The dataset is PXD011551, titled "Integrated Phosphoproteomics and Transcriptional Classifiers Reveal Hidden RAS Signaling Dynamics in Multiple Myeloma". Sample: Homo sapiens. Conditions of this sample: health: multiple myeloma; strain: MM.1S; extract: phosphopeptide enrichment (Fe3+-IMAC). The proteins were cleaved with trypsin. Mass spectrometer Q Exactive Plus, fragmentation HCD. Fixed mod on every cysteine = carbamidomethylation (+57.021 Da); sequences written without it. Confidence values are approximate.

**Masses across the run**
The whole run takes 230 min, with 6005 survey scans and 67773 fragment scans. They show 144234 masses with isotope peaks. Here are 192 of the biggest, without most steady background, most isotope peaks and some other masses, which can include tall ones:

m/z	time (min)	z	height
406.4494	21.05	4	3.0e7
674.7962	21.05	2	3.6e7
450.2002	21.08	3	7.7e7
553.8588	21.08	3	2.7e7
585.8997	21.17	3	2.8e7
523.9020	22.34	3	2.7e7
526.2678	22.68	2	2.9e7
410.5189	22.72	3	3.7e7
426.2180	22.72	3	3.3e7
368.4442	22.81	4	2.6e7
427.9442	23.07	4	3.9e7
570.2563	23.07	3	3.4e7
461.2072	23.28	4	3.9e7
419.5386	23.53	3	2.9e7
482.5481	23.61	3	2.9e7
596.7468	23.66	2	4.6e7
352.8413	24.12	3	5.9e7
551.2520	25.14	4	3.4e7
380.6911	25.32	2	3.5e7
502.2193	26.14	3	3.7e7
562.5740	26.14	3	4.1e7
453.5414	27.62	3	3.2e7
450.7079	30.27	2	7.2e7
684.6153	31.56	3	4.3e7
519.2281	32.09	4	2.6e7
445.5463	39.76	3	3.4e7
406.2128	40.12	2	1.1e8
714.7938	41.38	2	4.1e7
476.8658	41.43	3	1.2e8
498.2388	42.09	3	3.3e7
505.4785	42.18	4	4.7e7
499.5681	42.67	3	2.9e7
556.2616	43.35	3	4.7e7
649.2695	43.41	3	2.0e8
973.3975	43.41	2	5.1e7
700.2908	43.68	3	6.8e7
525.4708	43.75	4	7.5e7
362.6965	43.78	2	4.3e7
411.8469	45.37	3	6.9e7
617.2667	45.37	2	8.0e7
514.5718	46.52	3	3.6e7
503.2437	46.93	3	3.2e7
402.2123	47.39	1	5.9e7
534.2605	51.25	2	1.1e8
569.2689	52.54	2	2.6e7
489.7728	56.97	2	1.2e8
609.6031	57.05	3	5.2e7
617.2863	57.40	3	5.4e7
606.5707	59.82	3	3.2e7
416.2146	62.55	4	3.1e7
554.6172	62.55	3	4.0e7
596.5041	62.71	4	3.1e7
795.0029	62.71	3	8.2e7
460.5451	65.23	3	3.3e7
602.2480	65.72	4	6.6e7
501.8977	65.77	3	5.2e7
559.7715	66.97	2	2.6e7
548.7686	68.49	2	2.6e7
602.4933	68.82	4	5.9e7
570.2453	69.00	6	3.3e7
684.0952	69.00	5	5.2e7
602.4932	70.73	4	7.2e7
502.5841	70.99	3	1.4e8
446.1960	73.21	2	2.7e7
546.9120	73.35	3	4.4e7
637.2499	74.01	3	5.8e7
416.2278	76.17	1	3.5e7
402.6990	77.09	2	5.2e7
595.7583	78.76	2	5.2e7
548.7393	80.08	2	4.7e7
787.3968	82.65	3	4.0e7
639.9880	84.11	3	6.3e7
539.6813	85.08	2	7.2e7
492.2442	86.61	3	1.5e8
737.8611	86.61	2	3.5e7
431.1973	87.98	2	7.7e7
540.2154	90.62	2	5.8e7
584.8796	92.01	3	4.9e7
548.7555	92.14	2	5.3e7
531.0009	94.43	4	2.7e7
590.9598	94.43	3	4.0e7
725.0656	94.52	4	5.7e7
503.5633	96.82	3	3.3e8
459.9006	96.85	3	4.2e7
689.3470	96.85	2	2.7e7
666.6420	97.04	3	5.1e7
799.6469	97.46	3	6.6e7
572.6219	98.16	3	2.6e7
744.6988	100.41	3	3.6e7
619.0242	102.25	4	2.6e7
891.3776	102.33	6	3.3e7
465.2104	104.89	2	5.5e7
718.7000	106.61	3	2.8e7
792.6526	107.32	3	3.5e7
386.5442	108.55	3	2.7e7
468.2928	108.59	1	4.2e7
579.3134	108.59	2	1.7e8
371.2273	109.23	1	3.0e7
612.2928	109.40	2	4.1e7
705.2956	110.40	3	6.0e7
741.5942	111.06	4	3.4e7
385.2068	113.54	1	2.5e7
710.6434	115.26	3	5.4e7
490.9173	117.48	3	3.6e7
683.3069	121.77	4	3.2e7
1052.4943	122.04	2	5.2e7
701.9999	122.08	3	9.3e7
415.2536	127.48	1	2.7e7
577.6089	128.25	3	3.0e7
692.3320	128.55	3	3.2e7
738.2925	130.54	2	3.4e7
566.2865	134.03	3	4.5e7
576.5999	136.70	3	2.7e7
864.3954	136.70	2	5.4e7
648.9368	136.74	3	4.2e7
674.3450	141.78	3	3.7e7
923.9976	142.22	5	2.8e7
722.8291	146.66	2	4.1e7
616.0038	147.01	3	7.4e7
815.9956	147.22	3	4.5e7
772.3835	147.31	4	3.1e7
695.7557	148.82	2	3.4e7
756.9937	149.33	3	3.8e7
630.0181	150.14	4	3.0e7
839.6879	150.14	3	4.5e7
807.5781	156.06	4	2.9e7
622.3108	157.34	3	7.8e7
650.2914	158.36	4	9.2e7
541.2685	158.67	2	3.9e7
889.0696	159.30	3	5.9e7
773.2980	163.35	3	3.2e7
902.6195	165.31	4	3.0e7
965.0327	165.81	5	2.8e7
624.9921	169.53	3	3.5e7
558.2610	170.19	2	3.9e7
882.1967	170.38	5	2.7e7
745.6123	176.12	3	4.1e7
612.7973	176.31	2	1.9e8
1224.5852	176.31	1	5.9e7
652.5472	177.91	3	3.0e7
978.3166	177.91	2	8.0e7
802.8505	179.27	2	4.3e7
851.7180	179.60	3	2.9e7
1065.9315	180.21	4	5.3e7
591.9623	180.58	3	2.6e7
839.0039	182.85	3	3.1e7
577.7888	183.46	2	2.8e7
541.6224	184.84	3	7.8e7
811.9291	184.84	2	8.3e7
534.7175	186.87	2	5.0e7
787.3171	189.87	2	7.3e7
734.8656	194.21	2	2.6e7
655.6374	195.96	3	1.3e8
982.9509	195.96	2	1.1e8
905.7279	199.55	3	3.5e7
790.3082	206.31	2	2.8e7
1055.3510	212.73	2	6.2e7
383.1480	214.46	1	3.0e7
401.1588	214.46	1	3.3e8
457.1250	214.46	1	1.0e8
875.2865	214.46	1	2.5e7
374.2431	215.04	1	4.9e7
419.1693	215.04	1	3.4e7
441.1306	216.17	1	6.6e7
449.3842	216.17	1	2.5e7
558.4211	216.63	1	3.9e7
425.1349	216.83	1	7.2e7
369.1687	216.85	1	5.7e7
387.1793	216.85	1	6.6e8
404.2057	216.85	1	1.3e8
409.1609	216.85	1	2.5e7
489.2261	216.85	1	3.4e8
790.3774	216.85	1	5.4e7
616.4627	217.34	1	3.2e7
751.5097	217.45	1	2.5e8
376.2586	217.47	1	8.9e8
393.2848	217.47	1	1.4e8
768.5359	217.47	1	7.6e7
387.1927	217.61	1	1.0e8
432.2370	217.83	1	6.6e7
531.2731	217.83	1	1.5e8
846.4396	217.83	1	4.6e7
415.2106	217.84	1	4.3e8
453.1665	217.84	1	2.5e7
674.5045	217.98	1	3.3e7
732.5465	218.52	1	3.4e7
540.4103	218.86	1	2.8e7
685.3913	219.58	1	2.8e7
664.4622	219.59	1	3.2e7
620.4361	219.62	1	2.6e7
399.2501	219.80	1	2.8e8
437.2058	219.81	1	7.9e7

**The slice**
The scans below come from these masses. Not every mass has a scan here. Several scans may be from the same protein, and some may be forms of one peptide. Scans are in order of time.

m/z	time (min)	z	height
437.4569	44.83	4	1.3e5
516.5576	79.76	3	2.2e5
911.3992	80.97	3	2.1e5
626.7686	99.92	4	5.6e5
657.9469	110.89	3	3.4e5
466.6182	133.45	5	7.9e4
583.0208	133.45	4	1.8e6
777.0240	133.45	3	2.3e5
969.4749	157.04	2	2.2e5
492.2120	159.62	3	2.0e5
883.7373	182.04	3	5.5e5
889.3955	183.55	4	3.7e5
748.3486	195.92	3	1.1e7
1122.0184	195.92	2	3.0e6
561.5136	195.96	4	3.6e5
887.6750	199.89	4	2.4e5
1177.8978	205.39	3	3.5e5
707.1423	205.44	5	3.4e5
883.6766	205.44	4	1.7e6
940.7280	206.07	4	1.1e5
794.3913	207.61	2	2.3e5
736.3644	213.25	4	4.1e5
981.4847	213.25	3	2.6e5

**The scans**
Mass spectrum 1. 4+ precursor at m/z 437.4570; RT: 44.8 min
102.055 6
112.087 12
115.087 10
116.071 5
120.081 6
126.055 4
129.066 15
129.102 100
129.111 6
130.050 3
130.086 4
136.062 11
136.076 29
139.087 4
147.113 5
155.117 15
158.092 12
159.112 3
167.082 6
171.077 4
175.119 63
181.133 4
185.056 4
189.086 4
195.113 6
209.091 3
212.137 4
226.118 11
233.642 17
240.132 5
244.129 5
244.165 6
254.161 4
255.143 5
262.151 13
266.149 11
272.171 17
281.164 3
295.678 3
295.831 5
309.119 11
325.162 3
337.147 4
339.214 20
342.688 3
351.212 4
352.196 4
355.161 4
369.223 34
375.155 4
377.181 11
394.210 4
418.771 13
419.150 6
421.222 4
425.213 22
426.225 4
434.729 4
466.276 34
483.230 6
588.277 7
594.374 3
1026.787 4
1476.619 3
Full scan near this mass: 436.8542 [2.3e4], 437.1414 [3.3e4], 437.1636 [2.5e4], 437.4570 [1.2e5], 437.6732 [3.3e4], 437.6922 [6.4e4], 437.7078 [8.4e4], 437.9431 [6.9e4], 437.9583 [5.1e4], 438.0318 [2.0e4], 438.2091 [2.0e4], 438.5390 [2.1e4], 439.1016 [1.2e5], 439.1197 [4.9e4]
Annotated peaks: y1 = 175.119 | y2 = 272.171 | y3 = 369.223 | y4 = 466.276 | y4²⁺ = 233.642 | y5 = 594.374 | y1-NH3 = 158.092 | y2-H2O = 254.161 | y2-NH3 = 255.143 | y3-H2O = 351.212 | y3-NH3 = 352.196 | immonium E = 102.055 | immonium R-NH3 = 112.087
Putative peptide: QQS(+79.97)IEDKEDKPPPR, very likely, 90%

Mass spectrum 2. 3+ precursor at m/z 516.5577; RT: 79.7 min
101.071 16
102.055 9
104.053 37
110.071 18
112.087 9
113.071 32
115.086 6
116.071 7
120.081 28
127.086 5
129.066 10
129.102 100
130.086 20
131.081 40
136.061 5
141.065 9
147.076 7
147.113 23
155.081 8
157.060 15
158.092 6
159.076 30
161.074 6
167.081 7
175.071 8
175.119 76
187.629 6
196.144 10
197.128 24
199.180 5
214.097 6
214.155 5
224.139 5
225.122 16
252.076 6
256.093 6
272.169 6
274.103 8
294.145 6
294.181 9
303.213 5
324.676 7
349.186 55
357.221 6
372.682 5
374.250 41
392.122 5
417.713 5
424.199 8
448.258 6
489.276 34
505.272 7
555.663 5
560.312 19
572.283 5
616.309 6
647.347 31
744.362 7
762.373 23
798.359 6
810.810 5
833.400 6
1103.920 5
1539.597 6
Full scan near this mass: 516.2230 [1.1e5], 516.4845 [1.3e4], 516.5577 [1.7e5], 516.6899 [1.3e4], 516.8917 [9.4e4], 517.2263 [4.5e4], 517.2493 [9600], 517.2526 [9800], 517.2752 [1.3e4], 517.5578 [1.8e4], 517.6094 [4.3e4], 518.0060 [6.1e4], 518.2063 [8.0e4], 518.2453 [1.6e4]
Annotated peaks: y1 = 175.119 | y2 = 303.213 | y3 = 374.250 | y3²⁺ = 187.629 | y4 = 489.276 | y5 = 560.312 | y6 = 647.347 | y7 = 762.373 | y8 = 833.400 | y1-NH3 = 158.092 | y3-NH3 = 357.221 | y7-H2O = 744.362 | y7-H2O²⁺ = 372.682 | b2-H2O = 224.139 | b2-NH3 = 225.122 | b3-NH3 = 392.122 | a1 = 101.071 | a2 = 214.155 | SAD-H2O internal = 256.093 | SAD internal = 274.103 | immonium M = 104.053 | immonium R-NH3 = 112.087
Putative peptide: QLS(+79.97)MSSADSADAKR isolated at M+1, likely, 70%; else QLSMS(+79.97)SADSADAKR isolated at M+1, long shot, 15%; else QLSMSS(+79.97)ADSADAKR isolated at M+1, long shot, 10%

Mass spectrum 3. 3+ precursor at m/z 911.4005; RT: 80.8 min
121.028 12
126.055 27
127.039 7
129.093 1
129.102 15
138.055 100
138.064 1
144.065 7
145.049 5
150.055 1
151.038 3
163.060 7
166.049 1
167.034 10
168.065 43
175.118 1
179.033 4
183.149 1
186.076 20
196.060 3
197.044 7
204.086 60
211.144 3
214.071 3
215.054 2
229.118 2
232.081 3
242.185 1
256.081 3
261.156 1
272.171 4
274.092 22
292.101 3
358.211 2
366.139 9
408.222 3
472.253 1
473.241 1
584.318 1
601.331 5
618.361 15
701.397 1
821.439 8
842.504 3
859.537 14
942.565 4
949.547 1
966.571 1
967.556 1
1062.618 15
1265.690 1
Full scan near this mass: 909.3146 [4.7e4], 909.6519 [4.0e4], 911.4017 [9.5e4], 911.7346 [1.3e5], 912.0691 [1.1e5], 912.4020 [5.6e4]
Annotated peaks: -
Putative peptide: unassigned

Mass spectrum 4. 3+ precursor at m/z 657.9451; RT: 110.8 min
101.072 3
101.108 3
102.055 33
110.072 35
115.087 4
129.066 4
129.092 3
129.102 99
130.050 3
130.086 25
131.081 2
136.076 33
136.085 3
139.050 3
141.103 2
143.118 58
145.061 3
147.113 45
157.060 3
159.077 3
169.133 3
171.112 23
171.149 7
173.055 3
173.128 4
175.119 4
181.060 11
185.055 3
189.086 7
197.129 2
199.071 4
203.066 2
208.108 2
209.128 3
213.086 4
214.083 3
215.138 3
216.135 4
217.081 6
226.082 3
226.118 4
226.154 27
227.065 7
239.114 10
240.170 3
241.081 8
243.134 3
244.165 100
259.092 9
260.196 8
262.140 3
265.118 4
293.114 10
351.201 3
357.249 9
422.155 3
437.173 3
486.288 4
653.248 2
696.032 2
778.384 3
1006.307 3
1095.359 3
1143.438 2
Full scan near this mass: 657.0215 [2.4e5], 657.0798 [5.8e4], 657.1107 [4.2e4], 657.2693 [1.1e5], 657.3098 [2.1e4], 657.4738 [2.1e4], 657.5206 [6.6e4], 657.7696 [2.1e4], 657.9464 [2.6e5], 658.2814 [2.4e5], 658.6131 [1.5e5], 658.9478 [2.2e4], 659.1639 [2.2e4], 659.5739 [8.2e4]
Annotated peaks: y1 = 147.113 | y2 = 244.165 | y3 = 357.249 | y4 = 486.288 | b2 = 171.112 | y1-H2O = 129.102 | y1-NH3 = 130.086 | y2-H2O = 226.154 | a2 = 143.118 | AS-CO internal = 131.081 | AS internal = 159.077 | SE-CO internal = 189.086 | SE-H2O internal = 199.071 | EL-CO internal = 215.138 | SE internal = 217.081 | TH internal = 239.114 | EE-H2O internal = 241.081 | EL internal = 243.134 | EE internal = 259.092 | EY-CO internal = 265.118 | EY internal = 293.114 | EYE internal = 422.155 | immonium K = 101.108 | immonium E = 102.055 | immonium H = 110.072 | immonium Y = 136.076
Putative peptide: VASETHSEGS(+79.97)EYEELPK, toss-up, 50%; else VASETHS(+79.97)EGSEYEELPK, long shot, 20%; else VAS(+79.97)ETHSEGSEYEELPK, long shot, 10%; else VASET(+79.97)HSEGSEYEELPK, long shot, 10%; else another sequence or form, long shot, 10%

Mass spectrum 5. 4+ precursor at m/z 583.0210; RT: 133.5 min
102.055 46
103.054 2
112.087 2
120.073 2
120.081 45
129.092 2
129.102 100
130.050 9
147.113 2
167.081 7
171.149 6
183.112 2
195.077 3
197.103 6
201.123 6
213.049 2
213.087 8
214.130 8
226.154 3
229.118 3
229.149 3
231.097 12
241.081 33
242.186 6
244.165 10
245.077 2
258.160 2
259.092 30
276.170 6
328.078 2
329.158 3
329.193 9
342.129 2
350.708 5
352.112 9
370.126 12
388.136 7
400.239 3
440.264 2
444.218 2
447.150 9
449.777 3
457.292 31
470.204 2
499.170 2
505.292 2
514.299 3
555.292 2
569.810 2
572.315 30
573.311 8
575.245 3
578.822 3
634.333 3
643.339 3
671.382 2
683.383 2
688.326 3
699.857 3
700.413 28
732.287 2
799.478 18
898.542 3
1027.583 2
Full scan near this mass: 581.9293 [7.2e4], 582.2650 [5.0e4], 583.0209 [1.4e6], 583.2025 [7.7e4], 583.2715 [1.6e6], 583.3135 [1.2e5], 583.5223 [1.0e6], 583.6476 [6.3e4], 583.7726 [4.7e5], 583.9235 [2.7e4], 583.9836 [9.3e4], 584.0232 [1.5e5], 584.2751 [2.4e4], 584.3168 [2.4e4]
Annotated peaks: y1 = 147.113 | y2 = 244.165 | y4 = 457.292 | y4²⁺ = 229.149 | y5 = 572.315 | y6 = 700.413 | y6²⁺ = 350.708 | y7 = 799.478 | y7²⁺ = 400.239 | y8 = 898.542 | y8²⁺ = 449.777 | y9 = 1027.583 | y9²⁺ = 514.299 | y10²⁺ = 578.822 | y11²⁺ = 643.339 | b2 = 242.186 | y1-H2O = 129.102 | y2-H2O = 226.154 | y4-NH3 = 440.264 | y5-NH3 = 555.292 | y6-NH3 = 683.383 | y9-H2O²⁺ = 505.292 | y10-H2O²⁺ = 569.810 | y11-H2O²⁺ = 634.333 | b5-H3PO4 = 573.311 | b6-H3PO4 = 688.326 | DGR internal = 329.158 | EEE-H2O internal = 370.126 | EEE internal = 388.136 | immonium E = 102.055 | immonium R-NH3 = 112.087 | immonium F = 120.081
Putative peptide: LKFS(+79.97)DDEEEEEVVKDGRPK, near certain, 99%

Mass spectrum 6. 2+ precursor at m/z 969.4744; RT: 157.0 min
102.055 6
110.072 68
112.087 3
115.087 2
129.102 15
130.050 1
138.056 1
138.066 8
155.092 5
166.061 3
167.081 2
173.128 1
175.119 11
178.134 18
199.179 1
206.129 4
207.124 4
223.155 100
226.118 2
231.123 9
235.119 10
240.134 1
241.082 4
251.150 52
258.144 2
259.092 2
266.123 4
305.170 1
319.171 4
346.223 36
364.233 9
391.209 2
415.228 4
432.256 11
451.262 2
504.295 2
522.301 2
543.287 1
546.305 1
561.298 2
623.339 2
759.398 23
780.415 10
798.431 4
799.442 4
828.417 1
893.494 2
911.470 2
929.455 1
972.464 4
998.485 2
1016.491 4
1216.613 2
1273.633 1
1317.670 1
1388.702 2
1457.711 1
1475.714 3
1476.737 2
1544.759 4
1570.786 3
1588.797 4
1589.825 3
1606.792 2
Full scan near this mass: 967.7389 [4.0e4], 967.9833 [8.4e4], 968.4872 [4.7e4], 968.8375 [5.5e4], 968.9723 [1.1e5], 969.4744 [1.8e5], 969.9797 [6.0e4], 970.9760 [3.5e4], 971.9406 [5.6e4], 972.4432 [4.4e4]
Annotated peaks: y1 = 175.119 | y3 = 319.171 | y4 = 432.256 | y5 = 561.298 | y7 = 759.398 | b2 = 251.150 | b3 = 364.233 | b4 = 451.262 | b5 = 522.301 | y4-NH3 = 415.228 | y5-H2O = 543.287 | y8-H3PO4 = 828.417 | y10-H3PO4 = 1016.491 | y12-H3PO4 = 1216.613 | y13-H3PO4 = 1317.670 | y14-H3PO4 = 1388.702 | b3-H2O = 346.223 | b5-H2O = 504.295 | a2 = 223.155 | LGS-H2O internal = 240.134 | LGS internal = 258.144 | immonium E = 102.055 | immonium H = 110.072 | immonium R-NH3 = 112.087
Putative peptide: HIISATSLSTS(+79.97)PTELGSR isolated at M+1, likely, 75%; else HIISATSLS(+79.97)TSPTELGSR isolated at M+1, long shot, 10%; else HIISATSLST(+79.97)SPTELGSR isolated at M+1, long shot, 5%; else HIISATS(+79.97)LSTSPTELGSR isolated at M+1, long shot, 5%

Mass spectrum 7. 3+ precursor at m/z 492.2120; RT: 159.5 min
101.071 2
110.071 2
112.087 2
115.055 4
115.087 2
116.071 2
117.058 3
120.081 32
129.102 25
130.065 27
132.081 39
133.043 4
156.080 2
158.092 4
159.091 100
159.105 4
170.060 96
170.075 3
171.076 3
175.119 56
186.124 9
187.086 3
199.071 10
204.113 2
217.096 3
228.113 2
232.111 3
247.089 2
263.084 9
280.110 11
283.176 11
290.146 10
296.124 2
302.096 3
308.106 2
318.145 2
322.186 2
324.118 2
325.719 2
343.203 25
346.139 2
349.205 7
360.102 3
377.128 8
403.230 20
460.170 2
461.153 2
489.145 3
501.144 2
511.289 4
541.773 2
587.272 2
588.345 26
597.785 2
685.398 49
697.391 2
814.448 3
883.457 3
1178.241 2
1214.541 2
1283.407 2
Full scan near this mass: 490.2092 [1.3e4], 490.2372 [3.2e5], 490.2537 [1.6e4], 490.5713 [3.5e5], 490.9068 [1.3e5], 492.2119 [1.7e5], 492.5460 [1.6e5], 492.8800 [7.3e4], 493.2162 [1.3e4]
Annotated peaks: y1 = 175.119 | y2 = 290.146 | y3 = 403.230 | y5 = 588.345 | y6 = 685.398 | y6²⁺ = 343.203 | y7 = 814.448 | y1-NH3 = 158.092 | y8-H3PO4 = 883.457 | GK internal = 186.124 | CF-CO internal = 280.110 | PGK internal = 283.176 | CF internal = 308.106 | PGKLD internal = 511.289 | immonium R-NH3 = 112.087 | immonium F = 120.081 | immonium C(cam) = 133.043 | immonium W = 159.091
Putative peptide: WCFS(+79.97)EPGKLDR, near certain, 99%

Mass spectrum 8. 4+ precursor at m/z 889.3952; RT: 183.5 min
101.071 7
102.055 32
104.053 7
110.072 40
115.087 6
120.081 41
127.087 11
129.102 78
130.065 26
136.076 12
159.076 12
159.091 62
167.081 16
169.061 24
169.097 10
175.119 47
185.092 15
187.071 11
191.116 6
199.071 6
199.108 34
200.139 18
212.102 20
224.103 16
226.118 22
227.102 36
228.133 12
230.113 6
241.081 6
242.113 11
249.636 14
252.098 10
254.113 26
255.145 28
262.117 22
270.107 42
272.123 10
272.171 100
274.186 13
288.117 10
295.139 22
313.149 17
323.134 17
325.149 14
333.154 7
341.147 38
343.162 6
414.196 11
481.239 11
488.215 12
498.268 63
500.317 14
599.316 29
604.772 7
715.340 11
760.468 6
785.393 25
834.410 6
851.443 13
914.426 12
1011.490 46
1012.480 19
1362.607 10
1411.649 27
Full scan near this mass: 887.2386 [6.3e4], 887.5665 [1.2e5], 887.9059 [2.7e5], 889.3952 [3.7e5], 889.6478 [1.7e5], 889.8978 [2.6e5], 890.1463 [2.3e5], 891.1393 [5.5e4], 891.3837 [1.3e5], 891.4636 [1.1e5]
Annotated peaks: y1 = 175.119 | y2 = 272.171 | y4 = 498.268 | y4²⁺ = 249.636 | y5 = 599.316 | y6 = 785.393 | y7 = 914.426 | y8 = 1011.490 | y12 = 1411.649 | y14²⁺ = 834.410 | b2 = 187.071 | b3 = 288.117 | y2-NH3 = 255.145 | y4-NH3 = 481.239 | b2-H2O = 169.061 | b3-H2O = 270.107 | b4-H2O = 341.147 | b5-H2O = 488.215 | b7-H2O = 715.340 | a1 = 102.055 | a2 = 159.076 | PS-H2O internal = 167.081 | PS internal = 185.092 | TP internal = 199.108 | NI-CO internal = 200.139 | PN internal = 212.102 | QP internal = 226.118 | EP internal = 227.102 | NI internal = 228.133 | GTA internal = 230.113 | PSS-H2O internal = 254.113 | FN internal = 262.117 | PSS internal = 272.123 | QPS-H2O internal = 295.139 | QPS internal = 313.149 | AFN internal = 333.154 | immonium Q = 101.071 | immonium F = 120.081 | immonium W = 159.091
Putative peptide: EGTAFNISSWDKN(+0.98)GS(+79.97)PNKQPSSEPEWTPEPR isolated at M+1, likely, 70%; else EGTAFNISSWDKNGS(+79.97)PN(+0.98)KQPSSEPEWTPEPR isolated at M+1, long shot, 10%; else another sequence or form, long shot, 20%

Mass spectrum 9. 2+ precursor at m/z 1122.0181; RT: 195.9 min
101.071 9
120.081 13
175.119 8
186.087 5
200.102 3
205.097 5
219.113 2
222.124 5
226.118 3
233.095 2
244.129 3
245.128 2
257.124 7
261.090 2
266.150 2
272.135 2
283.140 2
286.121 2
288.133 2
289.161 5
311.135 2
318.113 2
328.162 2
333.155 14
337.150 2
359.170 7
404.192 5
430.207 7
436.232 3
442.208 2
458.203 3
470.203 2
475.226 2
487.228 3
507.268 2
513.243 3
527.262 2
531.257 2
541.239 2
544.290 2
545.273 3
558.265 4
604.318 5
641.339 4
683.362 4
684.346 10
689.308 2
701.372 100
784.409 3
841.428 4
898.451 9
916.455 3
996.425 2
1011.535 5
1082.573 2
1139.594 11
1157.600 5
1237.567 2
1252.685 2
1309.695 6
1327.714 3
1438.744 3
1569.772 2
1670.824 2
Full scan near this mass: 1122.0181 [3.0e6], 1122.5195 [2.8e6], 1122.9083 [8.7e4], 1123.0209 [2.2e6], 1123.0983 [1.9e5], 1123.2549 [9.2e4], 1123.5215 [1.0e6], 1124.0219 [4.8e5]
Annotated peaks: y1 = 175.119 | y2 = 289.161 | y3 = 436.232 | y4 = 507.268 | y5 = 604.318 | y6 = 701.372 | y9 = 996.425 | y12 = 1237.567 | b2 = 205.097 | b3 = 333.155 | b4 = 404.192 | b5 = 475.226 | y2-NH3 = 272.135 | y6-NH3 = 684.346 | y7-H3PO4 = 784.409 | y8-H3PO4 = 841.428 | y9-H3PO4 = 898.451 | y10-H3PO4 = 1011.535 | y11-H3PO4 = 1082.573 | y12-H3PO4 = 1139.594 | y13-H3PO4 = 1252.685 | y14-H3PO4 = 1309.695 | y15-H3PO4 = 1438.744 | y16-H3PO4 = 1569.772 | y17-H3PO4 = 1670.824 | b5-NH3 = 458.203 | b6-H2O = 558.265 | b7-H2O = 689.308 | GQ internal = 186.087 | QA internal = 200.102 | AF internal = 219.113 | AAT-H2O internal = 226.118 | TM internal = 233.095 | AAT internal = 244.129 | GQA internal = 257.124 | ME internal = 261.090 | PPA internal = 266.150 | MEG internal = 318.113 | GQAA internal = 328.162 | PAFN internal = 430.207 | PPAFN internal = 527.262 | immonium Q = 101.071 | immonium F = 120.081
Putative peptide: FGQAATMEGIGAIGGT(+79.97)PPAFNR, near certain, 99%

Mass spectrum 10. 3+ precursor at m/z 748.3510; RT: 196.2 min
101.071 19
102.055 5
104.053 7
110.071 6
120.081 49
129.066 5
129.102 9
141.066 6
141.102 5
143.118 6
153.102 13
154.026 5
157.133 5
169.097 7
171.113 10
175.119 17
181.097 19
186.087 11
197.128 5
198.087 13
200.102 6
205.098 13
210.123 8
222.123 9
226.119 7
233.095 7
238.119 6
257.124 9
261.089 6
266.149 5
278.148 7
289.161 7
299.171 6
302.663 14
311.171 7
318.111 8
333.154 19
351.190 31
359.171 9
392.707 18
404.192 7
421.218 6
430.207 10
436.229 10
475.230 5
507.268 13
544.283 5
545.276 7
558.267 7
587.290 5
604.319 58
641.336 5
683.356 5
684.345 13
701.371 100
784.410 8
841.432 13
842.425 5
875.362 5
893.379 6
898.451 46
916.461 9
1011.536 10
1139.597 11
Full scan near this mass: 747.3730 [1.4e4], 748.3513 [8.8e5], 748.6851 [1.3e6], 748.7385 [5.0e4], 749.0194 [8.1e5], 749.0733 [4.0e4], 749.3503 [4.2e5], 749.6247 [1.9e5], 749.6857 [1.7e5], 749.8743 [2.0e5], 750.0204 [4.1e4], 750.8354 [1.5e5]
The same neutral mass as scan 9, at another charge and at about the same time. Recurring here: that scan's b4, b5, y1, y2, y3, y4, y5 and y6.
Annotated peaks: y1 = 175.119 | y2 = 289.161 | y3 = 436.229 | y4 = 507.268 | y5 = 604.319 | y5²⁺ = 302.663 | y6 = 701.371 | y6²⁺ = 351.190 | b2 = 205.098 | b3 = 333.154 | b4 = 404.192 | b5 = 475.230 | b9 = 893.379 | y5-NH3 = 587.290 | y6-NH3 = 684.345 | y7-H3PO4 = 784.410 | y7-H3PO4²⁺ = 392.707 | y8-H3PO4 = 841.432 | y8-H3PO4²⁺ = 421.218 | y9-H3PO4 = 898.451 | y10-H3PO4 = 1011.536 | y12-H3PO4 = 1139.597 | b6-H2O = 558.267 | b9-H2O = 875.362 | GA internal = 129.066 | PA-CO internal = 141.102 | GI-CO internal = 143.118 | PA internal = 169.097 | GI internal = 171.113 | GQ internal = 186.087 | QA internal = 200.102 | TM internal = 233.095 | GQA internal = 257.124 | ME internal = 261.089 | PPA internal = 266.149 | GIGA internal = 299.171 | MEG internal = 318.111 | PAFN internal = 430.207 | immonium Q = 101.071 | immonium E = 102.055 | immonium M = 104.053 | immonium F = 120.081
Putative peptide: FGQAATMEGIGAIGGT(+79.97)PPAFNR, near certain, 99%

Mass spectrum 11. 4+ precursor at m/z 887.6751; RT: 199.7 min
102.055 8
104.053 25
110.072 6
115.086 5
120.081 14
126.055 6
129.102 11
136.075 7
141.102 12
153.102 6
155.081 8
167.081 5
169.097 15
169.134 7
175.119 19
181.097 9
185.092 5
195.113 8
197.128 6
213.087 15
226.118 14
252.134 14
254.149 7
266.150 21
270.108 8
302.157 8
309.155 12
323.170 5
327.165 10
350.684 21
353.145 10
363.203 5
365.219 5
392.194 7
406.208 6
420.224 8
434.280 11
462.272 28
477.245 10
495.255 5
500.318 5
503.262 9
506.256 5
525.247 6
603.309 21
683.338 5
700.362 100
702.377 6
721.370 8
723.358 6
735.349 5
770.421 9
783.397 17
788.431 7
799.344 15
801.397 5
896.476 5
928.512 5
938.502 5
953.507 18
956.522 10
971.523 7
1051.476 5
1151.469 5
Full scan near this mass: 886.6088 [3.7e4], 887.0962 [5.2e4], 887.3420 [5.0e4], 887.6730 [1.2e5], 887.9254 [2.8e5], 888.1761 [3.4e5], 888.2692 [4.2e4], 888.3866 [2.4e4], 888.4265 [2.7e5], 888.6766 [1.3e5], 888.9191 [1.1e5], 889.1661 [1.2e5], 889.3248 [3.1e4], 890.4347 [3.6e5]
Annotated peaks: y1 = 175.119 | y4 = 506.256 | y5 = 603.309 | y5²⁺ = 302.157 | y6 = 700.362 | y6²⁺ = 350.684 | y9 = 1051.476 | b6 = 525.247 | b8 = 721.370 | y6-NH3 = 683.338 | y7-H3PO4 = 783.397 | y8-H3PO4 = 896.476 | y9-H3PO4 = 953.507 | PAG internal = 226.118 | PPG internal = 252.134 | PPA internal = 266.150 | PDG internal = 270.108 | APPG internal = 323.170 | PAGT internal = 327.165 | PPAP internal = 363.203 | PAPV internal = 365.219 | PAPPG internal = 420.224 | PPAPV internal = 462.272 | PAGTPA internal = 495.255 | immonium E = 102.055 | immonium M = 104.053
Putative peptide: GAMPPAPVPAGTPAPPGPATMM(+15.99)PDGTLGLT(+79.97)PPTTER, very likely, 90%

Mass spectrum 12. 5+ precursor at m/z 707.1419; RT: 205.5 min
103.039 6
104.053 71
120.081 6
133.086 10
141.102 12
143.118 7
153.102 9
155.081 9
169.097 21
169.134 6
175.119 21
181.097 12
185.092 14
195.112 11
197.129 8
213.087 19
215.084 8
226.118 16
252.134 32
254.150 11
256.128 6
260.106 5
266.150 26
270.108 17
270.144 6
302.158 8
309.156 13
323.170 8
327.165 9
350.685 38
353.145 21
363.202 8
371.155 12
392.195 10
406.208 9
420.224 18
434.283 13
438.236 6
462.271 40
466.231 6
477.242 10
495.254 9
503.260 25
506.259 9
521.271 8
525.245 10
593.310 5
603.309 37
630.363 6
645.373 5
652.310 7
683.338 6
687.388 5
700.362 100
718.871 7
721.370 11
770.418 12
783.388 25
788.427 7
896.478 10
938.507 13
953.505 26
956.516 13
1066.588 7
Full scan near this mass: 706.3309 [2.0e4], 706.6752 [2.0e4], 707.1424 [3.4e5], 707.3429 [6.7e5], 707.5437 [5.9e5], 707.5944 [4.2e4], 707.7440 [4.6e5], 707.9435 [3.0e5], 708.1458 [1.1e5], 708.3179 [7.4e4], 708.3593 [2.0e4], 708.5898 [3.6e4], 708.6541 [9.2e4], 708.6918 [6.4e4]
Relative to scan 11, the neutral mass is about 16.00 Da lighter. Shared peaks include that scan's b6, b8, y1, y4, y5, y5²⁺, y6 and y6²⁺.
Annotated peaks: y1 = 175.119 | y4 = 506.259 | y5 = 603.309 | y5²⁺ = 302.158 | y6 = 700.362 | y6²⁺ = 350.685 | b3 = 260.106 | b6 = 525.245 | b8 = 721.370 | y6-NH3 = 683.338 | y8-H3PO4 = 896.478 | y9-H3PO4 = 953.505 | y10-H3PO4 = 1066.588 | y14-H3PO4²⁺ = 718.871 | PA-CO internal = 141.102 | PG internal = 155.081 | PA internal = 169.097 | PV-CO internal = 169.134 | PD-CO internal = 185.092 | PP internal = 195.112 | PV internal = 197.129 | PD internal = 213.087 | PAG internal = 226.118 | PPG internal = 252.134 | GTP internal = 256.128 | PPA internal = 266.150 | PDG internal = 270.108 | TPA internal = 270.144 | APPG internal = 323.170 | PAGT internal = 327.165 | PPAP internal = 363.202 | PDGT internal = 371.155 | PAPPG internal = 420.224 | PPAPV internal = 462.271 | PAGTPA internal = 495.254 | PPGPAT internal = 521.271 | immonium M = 104.053
Putative peptide: GAMPPAPVPAGTPAPPGPATMMPDGTLGLT(+79.97)PPTTER, very likely, 90%

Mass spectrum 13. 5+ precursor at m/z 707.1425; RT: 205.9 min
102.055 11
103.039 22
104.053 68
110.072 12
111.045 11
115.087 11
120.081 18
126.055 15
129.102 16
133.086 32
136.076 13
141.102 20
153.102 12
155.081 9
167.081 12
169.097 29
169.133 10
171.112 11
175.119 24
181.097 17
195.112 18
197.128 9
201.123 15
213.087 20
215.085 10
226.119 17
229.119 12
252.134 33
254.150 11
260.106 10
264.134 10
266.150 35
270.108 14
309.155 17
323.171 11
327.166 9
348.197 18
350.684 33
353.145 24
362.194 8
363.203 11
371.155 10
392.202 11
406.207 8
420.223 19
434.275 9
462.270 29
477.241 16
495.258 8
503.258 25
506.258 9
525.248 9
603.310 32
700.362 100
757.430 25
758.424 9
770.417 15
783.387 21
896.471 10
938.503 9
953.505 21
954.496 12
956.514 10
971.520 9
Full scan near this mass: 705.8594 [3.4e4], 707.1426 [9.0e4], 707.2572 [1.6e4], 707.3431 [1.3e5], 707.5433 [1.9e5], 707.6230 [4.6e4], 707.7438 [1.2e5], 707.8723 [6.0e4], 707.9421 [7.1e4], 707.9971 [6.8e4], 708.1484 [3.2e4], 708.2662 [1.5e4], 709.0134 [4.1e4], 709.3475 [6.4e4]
The same precursor as scan 12 and at about the same time. Shared peaks include scan 12's b3, b6, y1, y4, y5, y6 and y6²⁺.
Annotated peaks: y1 = 175.119 | y4 = 506.258 | y5 = 603.310 | y6 = 700.362 | y6²⁺ = 350.684 | b3 = 260.106 | b6 = 525.248 | y7-H3PO4²⁺ = 392.202 | y9-H3PO4 = 953.505 | PAG internal = 226.119 | PPG internal = 252.134 | PPA internal = 266.150 | PDG internal = 270.108 | APPG internal = 323.171 | PAGT internal = 327.166 | PPAP internal = 363.203 | PDGT internal = 371.155 | PAPPG internal = 420.223 | PPAPV internal = 462.270 | PAGTPA internal = 495.258 | immonium E = 102.055 | immonium M = 104.053
Putative peptide: GAMPPAPVPAGTPAPPGPATMMPDGTLGLT(+79.97)PPTTER, likely, 80%; else GAMPPAPVPAGT(+79.97)PAPPGPATMMPDGTLGLTPPTTER, long shot, 5%; else another sequence or form, long shot, 15%

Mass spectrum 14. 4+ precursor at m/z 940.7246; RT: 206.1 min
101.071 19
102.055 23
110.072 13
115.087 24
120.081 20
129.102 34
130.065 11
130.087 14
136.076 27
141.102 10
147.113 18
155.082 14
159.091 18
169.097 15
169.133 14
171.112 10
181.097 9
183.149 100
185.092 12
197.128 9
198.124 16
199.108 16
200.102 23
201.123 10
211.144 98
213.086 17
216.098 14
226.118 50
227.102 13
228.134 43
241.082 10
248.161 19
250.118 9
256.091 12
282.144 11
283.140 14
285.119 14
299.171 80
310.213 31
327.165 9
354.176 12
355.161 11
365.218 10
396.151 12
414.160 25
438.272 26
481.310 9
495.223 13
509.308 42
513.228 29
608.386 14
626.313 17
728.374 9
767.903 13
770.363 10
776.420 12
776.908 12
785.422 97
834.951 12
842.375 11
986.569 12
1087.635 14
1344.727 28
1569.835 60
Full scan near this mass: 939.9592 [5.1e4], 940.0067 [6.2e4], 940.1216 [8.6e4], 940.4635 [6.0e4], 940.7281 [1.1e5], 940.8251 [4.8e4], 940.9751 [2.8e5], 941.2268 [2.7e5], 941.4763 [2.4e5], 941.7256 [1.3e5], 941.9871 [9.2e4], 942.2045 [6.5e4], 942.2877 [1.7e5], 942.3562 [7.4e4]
Annotated peaks: y1 = 147.113 | y2 = 248.161 | y8 = 986.569 | y9 = 1087.635 | y12 = 1344.727 | y14 = 1569.835 | y14²⁺ = 785.422 | y15²⁺ = 834.951 | y1-H2O = 129.102 | y1-NH3 = 130.087 | y14-H2O²⁺ = 776.420 | y14-NH3²⁺ = 776.908 | b4-H3PO4 = 285.119 | b5-H3PO4 = 414.160 | b6-H3PO4 = 513.228 | b7-H3PO4 = 626.313 | b9-H3PO4 = 770.363 | ASG internal = 216.098 | PQG internal = 283.140 | VQA internal = 299.171 | PIV internal = 310.213 | PQGA internal = 354.176 | PIVQ internal = 438.272 | PIVQA internal = 509.308 | immonium Q = 101.071 | immonium E = 102.055 | immonium F = 120.081 | immonium W = 159.091
Putative peptide: S(+79.97)ASGEVLGSWGGSGGTIPIVQAVPQGAETPRPLFQTK, toss-up, 60%; else SAS(+79.97)GEVLGSWGGSGGTIPIVQAVPQGAETPRPLFQTK, long shot, 20%; else another sequence or form, long shot, 20%

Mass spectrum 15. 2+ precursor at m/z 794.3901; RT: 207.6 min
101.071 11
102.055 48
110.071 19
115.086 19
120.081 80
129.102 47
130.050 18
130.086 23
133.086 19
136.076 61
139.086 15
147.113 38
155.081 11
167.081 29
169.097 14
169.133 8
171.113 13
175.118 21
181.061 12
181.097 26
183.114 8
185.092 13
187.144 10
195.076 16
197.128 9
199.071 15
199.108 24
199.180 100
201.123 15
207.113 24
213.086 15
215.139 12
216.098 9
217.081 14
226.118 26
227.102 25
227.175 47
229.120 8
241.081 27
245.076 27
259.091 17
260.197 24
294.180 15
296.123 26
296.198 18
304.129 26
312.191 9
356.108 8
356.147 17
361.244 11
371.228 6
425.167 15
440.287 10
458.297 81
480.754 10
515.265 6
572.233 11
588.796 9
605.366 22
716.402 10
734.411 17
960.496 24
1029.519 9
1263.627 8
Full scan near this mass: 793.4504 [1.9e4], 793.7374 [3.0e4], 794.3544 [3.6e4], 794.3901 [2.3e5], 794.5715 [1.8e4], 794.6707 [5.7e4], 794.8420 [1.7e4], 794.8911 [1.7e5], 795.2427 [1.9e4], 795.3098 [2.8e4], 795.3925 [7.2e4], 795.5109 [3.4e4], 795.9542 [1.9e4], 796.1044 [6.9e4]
Annotated peaks: y1 = 147.113 | y2 = 260.197 | y3 = 361.244 | y4 = 458.297 | y5 = 605.366 | y6 = 734.411 | y8 = 960.496 | y8²⁺ = 480.754 | b2 = 227.175 | y1-H2O = 129.102 | y1-NH3 = 130.086 | y4-H2O = 440.287 | y6-H2O = 716.402 | y9-H3PO4 = 1029.519 | y9-H3PO4²⁺ = 515.265 | y10-H3PO4²⁺ = 588.796 | y11-H3PO4 = 1263.627 | b3-H2O = 296.198 | a2 = 199.180 | PTL-H2O internal = 294.180 | PTL internal = 312.191 | PEE internal = 356.147 | immonium E = 102.055 | immonium F = 120.081
Putative peptide: LLSFS(+79.97)PEEFPTLK, near certain, 99%

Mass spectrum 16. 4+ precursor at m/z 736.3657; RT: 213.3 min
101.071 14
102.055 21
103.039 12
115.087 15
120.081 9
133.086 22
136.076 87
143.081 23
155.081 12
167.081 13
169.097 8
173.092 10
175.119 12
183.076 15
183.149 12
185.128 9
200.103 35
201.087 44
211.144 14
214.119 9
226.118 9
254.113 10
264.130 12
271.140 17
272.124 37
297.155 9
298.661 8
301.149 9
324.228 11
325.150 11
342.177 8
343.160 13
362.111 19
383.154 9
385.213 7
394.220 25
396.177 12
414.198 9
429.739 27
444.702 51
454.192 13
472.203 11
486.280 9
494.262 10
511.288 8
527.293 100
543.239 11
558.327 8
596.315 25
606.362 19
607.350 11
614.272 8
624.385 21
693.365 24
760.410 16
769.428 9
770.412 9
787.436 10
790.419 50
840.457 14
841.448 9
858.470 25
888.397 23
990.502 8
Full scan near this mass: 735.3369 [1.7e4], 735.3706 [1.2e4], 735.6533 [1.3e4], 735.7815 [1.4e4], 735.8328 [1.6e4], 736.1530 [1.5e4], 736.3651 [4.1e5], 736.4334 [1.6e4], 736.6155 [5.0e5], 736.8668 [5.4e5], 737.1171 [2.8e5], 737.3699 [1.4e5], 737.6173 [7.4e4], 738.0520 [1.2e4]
Annotated peaks: y1 = 175.119 | y5 = 527.293 | y7²⁺ = 396.177 | y8 = 888.397 | y8²⁺ = 444.702 | b2 = 200.103 | b3 = 301.149 | b5 = 511.288 | b7 = 787.436 | b8 = 858.470 | y6-H3PO4 = 596.315 | y6-H3PO4²⁺ = 298.661 | y7-H3PO4 = 693.365 | y8-H3PO4 = 790.419 | y10-H3PO4 = 990.502 | b2-NH3 = 183.076 | b5-NH3 = 494.262 | b6-H2O = 606.362 | b6-NH3 = 607.350 | b7-H2O = 769.428 | b7-NH3 = 770.412 | b8-H2O = 840.457 | b8-NH3 = 841.448 | a1 = 101.071 | AA-CO internal = 115.087 | AA internal = 143.081 | AT-H2O internal = 155.081 | PA internal = 169.097 | AT internal = 173.092 | PL-CO internal = 183.149 | AL internal = 185.128 | AE internal = 201.087 | PL internal = 211.144 | AAA internal = 214.119 | AAE-H2O internal = 254.113 | AAQ internal = 271.140 | AAE internal = 272.124 | PLL internal = 324.228 | AAAQ internal = 342.177 | AAEA internal = 343.160 | PPS(+79.97) internal = 362.111 | PLLYA internal = 558.327 | immonium E = 102.055 | immonium Y = 136.076
Putative peptide: QATPLLYALAAEAEAAAQAAEPPS(+79.97)PPASR, very likely, 90%

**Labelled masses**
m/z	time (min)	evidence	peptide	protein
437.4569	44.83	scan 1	QQS(+79.97)IEDKEDKPPPR	PRRC2B
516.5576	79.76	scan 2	QLS(+79.97)MSSADSADAKR isolated at M+1 (site uncertain)	PRRC2B
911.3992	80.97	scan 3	unlabelled	-
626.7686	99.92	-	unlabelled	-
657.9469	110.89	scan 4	VASETHSEGS(+79.97)EYEELPK (site uncertain)	PRRC2B
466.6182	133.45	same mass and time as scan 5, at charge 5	LKFS(+79.97)DDEEEEEVVKDGRPK	PRRC2B
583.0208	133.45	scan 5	LKFS(+79.97)DDEEEEEVVKDGRPK	PRRC2B
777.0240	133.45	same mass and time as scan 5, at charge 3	LKFS(+79.97)DDEEEEEVVKDGRPK	PRRC2B
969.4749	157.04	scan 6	HIISATSLSTS(+79.97)PTELGSR isolated at M+1 (site uncertain)	PRRC2B
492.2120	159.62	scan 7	WCFS(+79.97)EPGKLDR	SHROOM1
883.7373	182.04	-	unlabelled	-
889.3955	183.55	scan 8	EGTAFNISSWDKN(+0.98)GS(+79.97)PNKQPSSEPEWTPEPR isolated at M+1 (uncertain)	PRRC2B
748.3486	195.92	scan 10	FGQAATMEGIGAIGGT(+79.97)PPAFNR	NONO
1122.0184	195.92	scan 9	FGQAATMEGIGAIGGT(+79.97)PPAFNR	NONO
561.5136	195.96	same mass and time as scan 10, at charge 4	FGQAATMEGIGAIGGT(+79.97)PPAFNR	NONO
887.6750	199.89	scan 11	GAMPPAPVPAGTPAPPGPATMM(+15.99)PDGTLGLT(+79.97)PPTTER	NONO
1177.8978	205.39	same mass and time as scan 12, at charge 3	GAMPPAPVPAGTPAPPGPATMMPDGTLGLT(+79.97)PPTTER	NONO
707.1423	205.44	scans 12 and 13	GAMPPAPVPAGTPAPPGPATMMPDGTLGLT(+79.97)PPTTER	NONO
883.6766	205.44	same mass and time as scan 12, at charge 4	GAMPPAPVPAGTPAPPGPATMMPDGTLGLT(+79.97)PPTTER	NONO
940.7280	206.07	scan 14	S(+79.97)ASGEVLGSWGGSGGTIPIVQAVPQGAETPRPLFQTK (uncertain)	SHROOM1, if the peptide is right
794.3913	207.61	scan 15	LLSFS(+79.97)PEEFPTLK	PRRC2B
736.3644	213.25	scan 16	QATPLLYALAAEAEAAAQAAEPPS(+79.97)PPASR	SHROOM1
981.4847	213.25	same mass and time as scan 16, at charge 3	QATPLLYALAAEAEAAAQAAEPPS(+79.97)PPASR	SHROOM1

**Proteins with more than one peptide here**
- Scans 1, 2, 4, 5, 6, 8 and 15: 7 peptides of Protein PRRC2B (PRRC2B, Q5JSZ5). These scans cover residues 164-176, 216-233, 385-403, 414-427, 478-491, 893-923 and 1130-1146 of its 2229 residues.
- Scans 7 and 16: 2 peptides of Protein Shroom1 (SHROOM1, Q2M3G4). These scans cover residues 110-138 and 221-231 of its 852 residues. Scan 14 may belong here too.
- Scans 9, 10, 11, 12 and 13: 2 peptides of Non-POU domain-containing octamer-binding protein (NONO, Q15233). These scans cover residues 399-456 of its 471 residues.